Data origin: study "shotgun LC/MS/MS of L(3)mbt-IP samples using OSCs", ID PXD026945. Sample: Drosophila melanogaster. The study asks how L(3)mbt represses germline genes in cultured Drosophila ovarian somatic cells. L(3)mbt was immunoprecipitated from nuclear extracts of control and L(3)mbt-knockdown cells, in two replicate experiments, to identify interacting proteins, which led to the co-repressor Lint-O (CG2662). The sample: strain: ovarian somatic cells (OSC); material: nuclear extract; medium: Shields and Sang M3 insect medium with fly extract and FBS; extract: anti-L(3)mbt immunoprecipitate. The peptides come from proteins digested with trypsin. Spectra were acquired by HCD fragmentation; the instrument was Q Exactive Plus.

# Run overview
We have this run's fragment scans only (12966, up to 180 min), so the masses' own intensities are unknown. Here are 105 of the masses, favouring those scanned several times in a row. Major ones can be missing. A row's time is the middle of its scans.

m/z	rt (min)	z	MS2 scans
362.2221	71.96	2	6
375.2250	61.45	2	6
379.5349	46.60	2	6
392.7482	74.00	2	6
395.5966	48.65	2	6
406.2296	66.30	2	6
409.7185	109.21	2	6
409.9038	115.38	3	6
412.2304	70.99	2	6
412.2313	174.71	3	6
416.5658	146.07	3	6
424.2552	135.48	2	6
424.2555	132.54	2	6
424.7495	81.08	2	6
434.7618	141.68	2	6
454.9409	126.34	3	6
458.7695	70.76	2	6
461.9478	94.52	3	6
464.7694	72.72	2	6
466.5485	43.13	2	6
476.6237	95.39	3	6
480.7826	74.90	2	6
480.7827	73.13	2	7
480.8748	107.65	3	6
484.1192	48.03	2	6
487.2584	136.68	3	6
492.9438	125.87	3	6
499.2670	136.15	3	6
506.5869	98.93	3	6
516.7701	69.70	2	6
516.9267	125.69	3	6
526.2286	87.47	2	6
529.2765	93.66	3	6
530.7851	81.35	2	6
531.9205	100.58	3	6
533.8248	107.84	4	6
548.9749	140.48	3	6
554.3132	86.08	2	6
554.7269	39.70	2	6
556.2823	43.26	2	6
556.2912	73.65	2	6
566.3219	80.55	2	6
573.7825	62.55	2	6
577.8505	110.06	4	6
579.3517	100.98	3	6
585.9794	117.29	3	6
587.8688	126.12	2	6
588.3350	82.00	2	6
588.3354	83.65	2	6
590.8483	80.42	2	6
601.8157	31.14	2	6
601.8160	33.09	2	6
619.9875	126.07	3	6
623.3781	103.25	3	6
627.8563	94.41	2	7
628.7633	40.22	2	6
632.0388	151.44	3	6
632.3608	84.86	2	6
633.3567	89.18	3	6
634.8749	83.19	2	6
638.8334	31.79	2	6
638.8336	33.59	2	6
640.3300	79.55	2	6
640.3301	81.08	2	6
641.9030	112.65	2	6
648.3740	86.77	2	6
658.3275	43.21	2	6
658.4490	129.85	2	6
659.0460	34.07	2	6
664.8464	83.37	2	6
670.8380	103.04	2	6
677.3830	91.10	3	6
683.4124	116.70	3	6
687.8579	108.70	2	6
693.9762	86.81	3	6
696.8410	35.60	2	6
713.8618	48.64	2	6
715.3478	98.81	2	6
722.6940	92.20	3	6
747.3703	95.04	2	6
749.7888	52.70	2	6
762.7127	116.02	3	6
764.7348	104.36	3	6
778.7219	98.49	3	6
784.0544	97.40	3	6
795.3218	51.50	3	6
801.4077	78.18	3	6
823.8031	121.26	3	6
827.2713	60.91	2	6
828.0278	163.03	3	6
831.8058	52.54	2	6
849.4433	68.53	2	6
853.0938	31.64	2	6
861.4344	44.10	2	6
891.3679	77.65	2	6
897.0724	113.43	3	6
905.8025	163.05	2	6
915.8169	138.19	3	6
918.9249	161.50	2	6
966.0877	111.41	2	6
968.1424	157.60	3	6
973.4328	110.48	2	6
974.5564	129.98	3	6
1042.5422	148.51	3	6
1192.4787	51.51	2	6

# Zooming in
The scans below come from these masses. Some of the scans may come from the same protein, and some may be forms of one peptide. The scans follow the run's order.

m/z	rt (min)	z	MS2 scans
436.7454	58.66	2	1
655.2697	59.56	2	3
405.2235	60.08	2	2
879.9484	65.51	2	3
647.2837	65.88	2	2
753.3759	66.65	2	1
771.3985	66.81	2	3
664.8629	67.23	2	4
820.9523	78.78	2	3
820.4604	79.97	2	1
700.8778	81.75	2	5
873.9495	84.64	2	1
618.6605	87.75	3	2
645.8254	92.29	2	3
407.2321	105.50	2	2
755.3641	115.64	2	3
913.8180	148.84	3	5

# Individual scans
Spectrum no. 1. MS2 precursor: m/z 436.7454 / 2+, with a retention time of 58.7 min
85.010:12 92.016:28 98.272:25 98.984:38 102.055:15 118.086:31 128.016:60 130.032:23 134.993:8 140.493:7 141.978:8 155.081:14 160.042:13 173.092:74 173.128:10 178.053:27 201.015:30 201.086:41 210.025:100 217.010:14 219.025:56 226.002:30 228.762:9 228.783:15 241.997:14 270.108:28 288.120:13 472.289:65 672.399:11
Peptide candidates:
1) AESLPLSR (confidence 90%)
Annotation: 102.055 is immonium E, 173.092 is a2, 201.086 is b2, 270.108 is b3-H2O, 288.120 is b3, 472.289 is y4, 672.399 is y6

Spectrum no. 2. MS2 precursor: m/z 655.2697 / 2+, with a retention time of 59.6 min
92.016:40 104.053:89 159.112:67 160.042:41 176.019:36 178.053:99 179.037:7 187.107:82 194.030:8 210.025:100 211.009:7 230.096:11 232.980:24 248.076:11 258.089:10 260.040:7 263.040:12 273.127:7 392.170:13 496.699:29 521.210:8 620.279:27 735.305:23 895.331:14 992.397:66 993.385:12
Peptide candidates:
1) SVMPC[+57.0215]DVEGC[+57.0215]R (confidence 99%)
Annotation: 104.053 is immonium M, 159.112 is a2, 187.107 is b2, 230.096 is internal-PC[+57.0215]-CO, 258.089 is internal-PC[+57.0215], 392.170 is y3, 496.699 is y8(2+), 521.210 is y4, 620.279 is y5, 735.305 is y6, 895.331 is y7, 992.397 is y8

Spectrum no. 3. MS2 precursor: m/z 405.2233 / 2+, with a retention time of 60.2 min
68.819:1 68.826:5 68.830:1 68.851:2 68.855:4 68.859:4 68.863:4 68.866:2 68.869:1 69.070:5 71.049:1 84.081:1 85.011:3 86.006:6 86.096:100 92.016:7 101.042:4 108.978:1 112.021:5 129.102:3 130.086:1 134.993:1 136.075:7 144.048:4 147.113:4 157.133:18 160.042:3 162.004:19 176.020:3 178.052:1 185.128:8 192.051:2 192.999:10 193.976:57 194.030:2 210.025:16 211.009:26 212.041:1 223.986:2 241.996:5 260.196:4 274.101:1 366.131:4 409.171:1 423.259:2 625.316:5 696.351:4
Peptide candidates:
1) IASDYLK (confidence 75%)
Annotation: 84.081 is immonium K-NH3, 86.096 is immonium L/I, 129.102 is y1-H2O, 130.086 is y1-NH3, 136.075 is immonium Y, 147.113 is y1, 157.133 is a2, 185.128 is b2, 260.196 is y2, 274.101 is internal-ASD, 366.131 is internal-SDY, 423.259 is y3, 625.316 is y5, 696.351 is y6

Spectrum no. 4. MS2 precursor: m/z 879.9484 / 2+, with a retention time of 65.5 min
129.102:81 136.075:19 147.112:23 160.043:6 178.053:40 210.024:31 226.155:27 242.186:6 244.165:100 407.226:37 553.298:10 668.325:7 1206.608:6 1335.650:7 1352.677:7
Peptide candidates:
1) [-17.0265]-QAIKEDSQQEIVYPK (confidence 90%)
Annotation: 129.102 is y1-H2O, 136.075 is immonium Y, 147.112 is y1, 226.155 is y2-H2O, 242.186 is internal-IK, 244.165 is y2, 407.226 is y3, 553.298 is b5, 668.325 is b6, 1206.608 is y10, 1335.650 is y11, 1352.677 is b12

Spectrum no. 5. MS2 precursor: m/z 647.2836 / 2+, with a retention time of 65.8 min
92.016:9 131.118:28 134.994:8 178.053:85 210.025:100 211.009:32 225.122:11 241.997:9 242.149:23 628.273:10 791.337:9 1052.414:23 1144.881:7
Peptide candidates:
1) IQTC[+57.0215]YFC[+57.0215]SSK (confidence 90%)
Annotation: 225.122 is b2-NH3, 242.149 is b2, 628.273 is y5, 791.337 is y6, 1052.414 is y8

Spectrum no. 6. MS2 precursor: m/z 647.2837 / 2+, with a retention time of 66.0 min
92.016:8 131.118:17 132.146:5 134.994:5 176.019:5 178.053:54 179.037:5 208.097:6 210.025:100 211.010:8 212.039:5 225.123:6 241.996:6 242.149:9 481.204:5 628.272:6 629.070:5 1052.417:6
The same precursor as scan 5 and at about the same time. The peaks in common include that scan's b2, y5 and y8.
Peptide candidates:
1) IQTC[+57.0215]YFC[+57.0215]SSK (confidence 90%)
Annotation: 225.123 is b2-NH3, 242.149 is b2, 481.204 is y4, 628.272 is y5, 1052.417 is y8

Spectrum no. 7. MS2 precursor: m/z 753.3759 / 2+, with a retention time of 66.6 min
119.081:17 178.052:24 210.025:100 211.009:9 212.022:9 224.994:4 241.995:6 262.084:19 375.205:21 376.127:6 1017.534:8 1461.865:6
Peptide candidates:
1) TC[+57.0215]NITISNVQPMK (confidence 90%)
Annotation: 262.084 is b2, 375.205 is y3, 376.127 is b3, 1017.534 is y9

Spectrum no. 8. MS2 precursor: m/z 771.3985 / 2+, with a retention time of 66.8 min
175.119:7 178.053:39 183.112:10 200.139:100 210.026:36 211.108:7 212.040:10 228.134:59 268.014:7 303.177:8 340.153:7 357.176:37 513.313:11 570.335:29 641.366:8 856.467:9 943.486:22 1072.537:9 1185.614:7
Peptide candidates:
1) NIELESNTAGPIQR (confidence 99%)
Annotation: 175.119 is y1, 200.139 is a2, 211.108 is b2-NH3, 228.134 is b2, 303.177 is y2, 340.153 is b3-NH3, 357.176 is b3, 513.313 is y4, 570.335 is y5, 641.366 is y6, 856.467 is y8, 943.486 is y9, 1072.537 is y10, 1185.614 is y11

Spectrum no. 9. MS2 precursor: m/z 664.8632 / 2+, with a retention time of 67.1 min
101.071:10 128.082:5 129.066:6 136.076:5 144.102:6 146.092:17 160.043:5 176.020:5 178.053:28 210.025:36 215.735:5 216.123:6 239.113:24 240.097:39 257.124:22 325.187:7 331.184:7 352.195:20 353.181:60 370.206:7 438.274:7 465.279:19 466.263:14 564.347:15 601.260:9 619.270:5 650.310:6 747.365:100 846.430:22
Peptide candidates:
1) QQLIVPPDYQK (confidence 99%)
Annotation: 101.071 is a1, 136.076 is immonium Y, 239.113 is b2-H2O, 240.097 is b2-NH3, 257.124 is b2, 352.195 is b3-H2O, 353.181 is b3-NH3, 370.206 is b3, 465.279 is b4-H2O, 466.263 is b4-NH3, 564.347 is b5-H2O, 601.260 is internal-PPDYQ, 650.310 is y5, 747.365 is y6, 846.430 is y7

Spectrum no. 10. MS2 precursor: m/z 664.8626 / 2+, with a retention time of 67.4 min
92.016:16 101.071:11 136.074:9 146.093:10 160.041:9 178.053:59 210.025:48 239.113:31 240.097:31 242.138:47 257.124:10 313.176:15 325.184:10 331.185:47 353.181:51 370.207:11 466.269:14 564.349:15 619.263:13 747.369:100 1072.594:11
Same precursor as scan 9 and at about the same time. The peaks in common include that scan's b2, b3 and y6.
Peptide candidates:
1) QQLIVPPDYQK (confidence 90%)
Annotation: 101.071 is a1, 136.074 is immonium Y, 239.113 is b2-H2O, 240.097 is b2-NH3, 257.124 is b2, 353.181 is b3-NH3, 370.207 is b3, 466.269 is b4-NH3, 564.349 is b5-H2O, 747.369 is y6, 1072.594 is y9

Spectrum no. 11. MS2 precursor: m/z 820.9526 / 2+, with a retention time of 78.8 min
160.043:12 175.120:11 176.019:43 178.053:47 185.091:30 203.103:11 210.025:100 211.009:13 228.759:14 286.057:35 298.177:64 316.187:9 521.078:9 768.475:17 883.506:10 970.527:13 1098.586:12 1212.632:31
Peptide candidates:
1) TTLLGGGASN[+0.9840]GQPVVIR (confidence 98%)
Annotation: 175.120 is y1, 185.091 is b2-H2O, 203.103 is b2, 298.177 is b3-H2O, 316.187 is b3, 768.475 is y7, 883.506 is y8, 970.527 is y9, 1098.586 is y11, 1212.632 is y13

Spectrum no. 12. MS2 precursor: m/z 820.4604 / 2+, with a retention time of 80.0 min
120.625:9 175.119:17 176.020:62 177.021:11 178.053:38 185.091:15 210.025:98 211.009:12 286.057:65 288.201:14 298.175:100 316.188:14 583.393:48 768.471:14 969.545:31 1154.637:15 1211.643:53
Relative to scan 11, this peptide measures about 0.98 Da lighter. The peaks in common include scan 11's b3, y1 and y7. Shifted by that mass: that scan's y9 to 969.545, y13 to 1211.643.
Peptide candidates:
1) TTLLGGGASNGQPVVIR (confidence 99%)
Annotation: 175.119 is y1, 185.091 is b2-H2O, 288.201 is y2, 298.175 is b3-H2O, 316.188 is b3, 583.393 is y5, 768.471 is y7, 969.545 is y9, 1154.637 is y12, 1211.643 is y13

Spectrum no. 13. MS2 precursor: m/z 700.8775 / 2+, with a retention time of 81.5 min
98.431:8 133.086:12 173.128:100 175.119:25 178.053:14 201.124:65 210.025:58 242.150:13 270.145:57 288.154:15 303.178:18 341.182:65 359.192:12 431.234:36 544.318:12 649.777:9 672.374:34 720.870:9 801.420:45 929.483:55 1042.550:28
Peptide candidates:
1) SLSAIQEQLQQR (confidence 99%)
Annotation: 173.128 is a2, 175.119 is y1, 201.124 is b2, 242.150 is internal-IQ, 270.145 is b3-H2O, 288.154 is b3, 303.178 is y2, 341.182 is b4-H2O, 359.192 is b4, 431.234 is y3, 544.318 is y4, 672.374 is y5, 801.420 is y6, 929.483 is y7, 1042.550 is y8

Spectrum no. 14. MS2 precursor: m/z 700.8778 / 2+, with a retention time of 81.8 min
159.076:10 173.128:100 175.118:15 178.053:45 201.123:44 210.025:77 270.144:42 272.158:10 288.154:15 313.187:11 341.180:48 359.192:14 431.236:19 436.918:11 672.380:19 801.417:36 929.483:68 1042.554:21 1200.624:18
The same precursor as scan 13 and at about the same time. The peaks in common include that scan's b3, b4, y1, y3, y5, y6, y7 and y8.
Peptide candidates:
1) SLSAIQEQLQQR (confidence 99%)
Annotation: 159.076 is internal-SA, 173.128 is a2, 175.118 is y1, 201.123 is b2, 270.144 is b3-H2O, 272.158 is internal-LSA, 288.154 is b3, 313.187 is internal-AIQ, 341.180 is b4-H2O, 359.192 is b4, 431.236 is y3, 672.380 is y5, 801.417 is y6, 929.483 is y7, 1042.554 is y8, 1200.624 is y10

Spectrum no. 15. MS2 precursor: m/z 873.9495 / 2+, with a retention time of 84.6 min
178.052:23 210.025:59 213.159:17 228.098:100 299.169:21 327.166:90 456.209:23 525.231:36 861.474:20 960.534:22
Peptide candidates:
1) [+42.0106]-ANVESMIVEEKTQVK (confidence 90%)
Annotation: 213.159 is internal-IV, 228.098 is b2, 299.169 is a3, 327.166 is b3, 456.209 is b4, 525.231 is b5-H2O, 861.474 is y7, 960.534 is y8

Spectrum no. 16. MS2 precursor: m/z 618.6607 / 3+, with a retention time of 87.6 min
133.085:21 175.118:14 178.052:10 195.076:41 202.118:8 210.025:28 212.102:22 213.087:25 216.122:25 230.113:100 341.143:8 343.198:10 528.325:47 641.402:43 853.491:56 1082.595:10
Peptide candidates:
1) TQLEQTAGTAPDLPQKR (confidence 90%)
Annotation: 175.118 is y1, 202.118 is a2, 212.102 is b2-H2O, 213.087 is b2-NH3, 230.113 is b2, 343.198 is b3, 528.325 is y4, 641.402 is y5, 853.491 is y7, 1082.595 is y10

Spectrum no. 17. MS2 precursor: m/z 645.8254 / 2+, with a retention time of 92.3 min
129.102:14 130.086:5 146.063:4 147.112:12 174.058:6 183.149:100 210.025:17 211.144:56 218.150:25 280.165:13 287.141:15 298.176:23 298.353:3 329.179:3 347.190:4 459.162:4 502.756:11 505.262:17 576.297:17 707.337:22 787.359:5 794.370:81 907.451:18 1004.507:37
Peptide candidates:
1) [+42.0106]-MLPLSMASAEAK (confidence 99%)
Annotation: 129.102 is y1-H2O, 130.086 is y1-NH3, 146.063 is a1, 147.112 is y1, 174.058 is b1, 183.149 is internal-LP-CO, 211.144 is internal-LP, 218.150 is y2, 280.165 is internal-PLS-H2O, 287.141 is b2, 298.176 is internal-PLS, 329.179 is y3-H2O, 347.190 is y3, 502.756 is y10(2+), 505.262 is y5, 576.297 is y6, 707.337 is y7, 794.370 is y8, 907.451 is y9, 1004.507 is y10

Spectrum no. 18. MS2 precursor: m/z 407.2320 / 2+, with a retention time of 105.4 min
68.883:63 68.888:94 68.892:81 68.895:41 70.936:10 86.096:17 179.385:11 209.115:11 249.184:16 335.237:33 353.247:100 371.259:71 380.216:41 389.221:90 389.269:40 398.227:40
Peptide candidates:
1) KPAQNQK (confidence 60%)
Annotation: 389.221 is y3, 398.227 is p-H2O(2+)

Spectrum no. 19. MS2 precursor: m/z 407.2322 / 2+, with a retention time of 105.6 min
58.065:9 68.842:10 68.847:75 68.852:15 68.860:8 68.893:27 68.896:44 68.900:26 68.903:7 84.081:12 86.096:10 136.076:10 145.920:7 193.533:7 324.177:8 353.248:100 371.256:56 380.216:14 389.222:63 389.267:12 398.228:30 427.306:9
Peptide candidates:
1) KPAQNQK (confidence 60%)
Annotation: 84.081 is immonium K-NH3, 389.222 is y3, 398.228 is p-H2O(2+)

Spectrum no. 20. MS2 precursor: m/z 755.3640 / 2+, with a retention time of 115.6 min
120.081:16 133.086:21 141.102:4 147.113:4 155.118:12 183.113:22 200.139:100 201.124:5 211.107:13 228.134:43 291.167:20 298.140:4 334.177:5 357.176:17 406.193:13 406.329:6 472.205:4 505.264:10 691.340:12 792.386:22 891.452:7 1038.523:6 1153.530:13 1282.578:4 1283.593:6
Peptide candidates:
1) NLEDFVTWVDGSK (confidence 99%)
Annotation: 120.081 is immonium F, 147.113 is y1, 183.113 is internal-VT-H2O, 200.139 is a2, 201.124 is internal-VT, 211.107 is b2-NH3, 228.134 is b2, 291.167 is y3, 357.176 is b3, 406.193 is y4, 472.205 is b4, 505.264 is y5, 691.340 is y6, 792.386 is y7, 891.452 is y8, 1038.523 is y9, 1282.578 is y11

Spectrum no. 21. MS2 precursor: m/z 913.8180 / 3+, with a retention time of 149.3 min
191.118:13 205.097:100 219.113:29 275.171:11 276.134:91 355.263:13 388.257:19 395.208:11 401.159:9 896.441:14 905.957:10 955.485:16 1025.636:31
Peptide candidates:
1) GFDPNEVVSTVSSDGVLTLKAPPPPSK as its M+1 isotope (confidence 30%)
Annotation: 205.097 is b2

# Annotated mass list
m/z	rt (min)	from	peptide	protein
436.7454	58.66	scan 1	AESLPLSR	l(3)mbt
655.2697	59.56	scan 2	SVMPC[+57.0215]DVEGC[+57.0215]R	l(3)mbt
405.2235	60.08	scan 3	IASDYLK (uncertain)	RpS3A, if the peptide is right
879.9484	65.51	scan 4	[-17.0265]-QAIKEDSQQEIVYPK	l(3)mbt
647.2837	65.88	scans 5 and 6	IQTC[+57.0215]YFC[+57.0215]SSK	RpL24-like
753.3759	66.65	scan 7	TC[+57.0215]NITISNVQPMK	l(3)mbt
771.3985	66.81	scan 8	NIELESNTAGPIQR	a variant or close relative of l(3)mbt
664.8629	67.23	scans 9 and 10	QQLIVPPDYQK	l(3)mbt
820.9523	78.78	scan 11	TTLLGGGASN[+0.9840]GQPVVIR	l(3)mbt
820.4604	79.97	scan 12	TTLLGGGASNGQPVVIR	l(3)mbt
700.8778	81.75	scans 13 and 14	SLSAIQEQLQQR	l(3)mbt
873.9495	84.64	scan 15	[+42.0106]-ANVESMIVEEKTQVK	Bin1
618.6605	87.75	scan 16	TQLEQTAGTAPDLPQKR	l(3)mbt
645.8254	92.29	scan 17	[+42.0106]-MLPLSMASAEAK	l(3)mbt
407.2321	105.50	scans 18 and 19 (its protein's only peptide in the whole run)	KPAQNQK (uncertain)	Sec63, if the peptide is right (rests on one peptide)
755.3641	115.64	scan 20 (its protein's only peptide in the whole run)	NLEDFVTWVDGSK	mRpS4 (rests on one peptide)
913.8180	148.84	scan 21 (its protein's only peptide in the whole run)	GFDPNEVVSTVSSDGVLTLKAPPPPSK as its M+1 isotope (only a guess)	Hsp27, if the peptide is right (rests on one peptide)

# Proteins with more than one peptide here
- Scans 1, 2, 4, 7, 8, 9, 10, 11, 12, 13, 14, 16 and 17: 10 peptides of Tumor-supressor protein (l(3)mbt, O76931) or of its close relatives.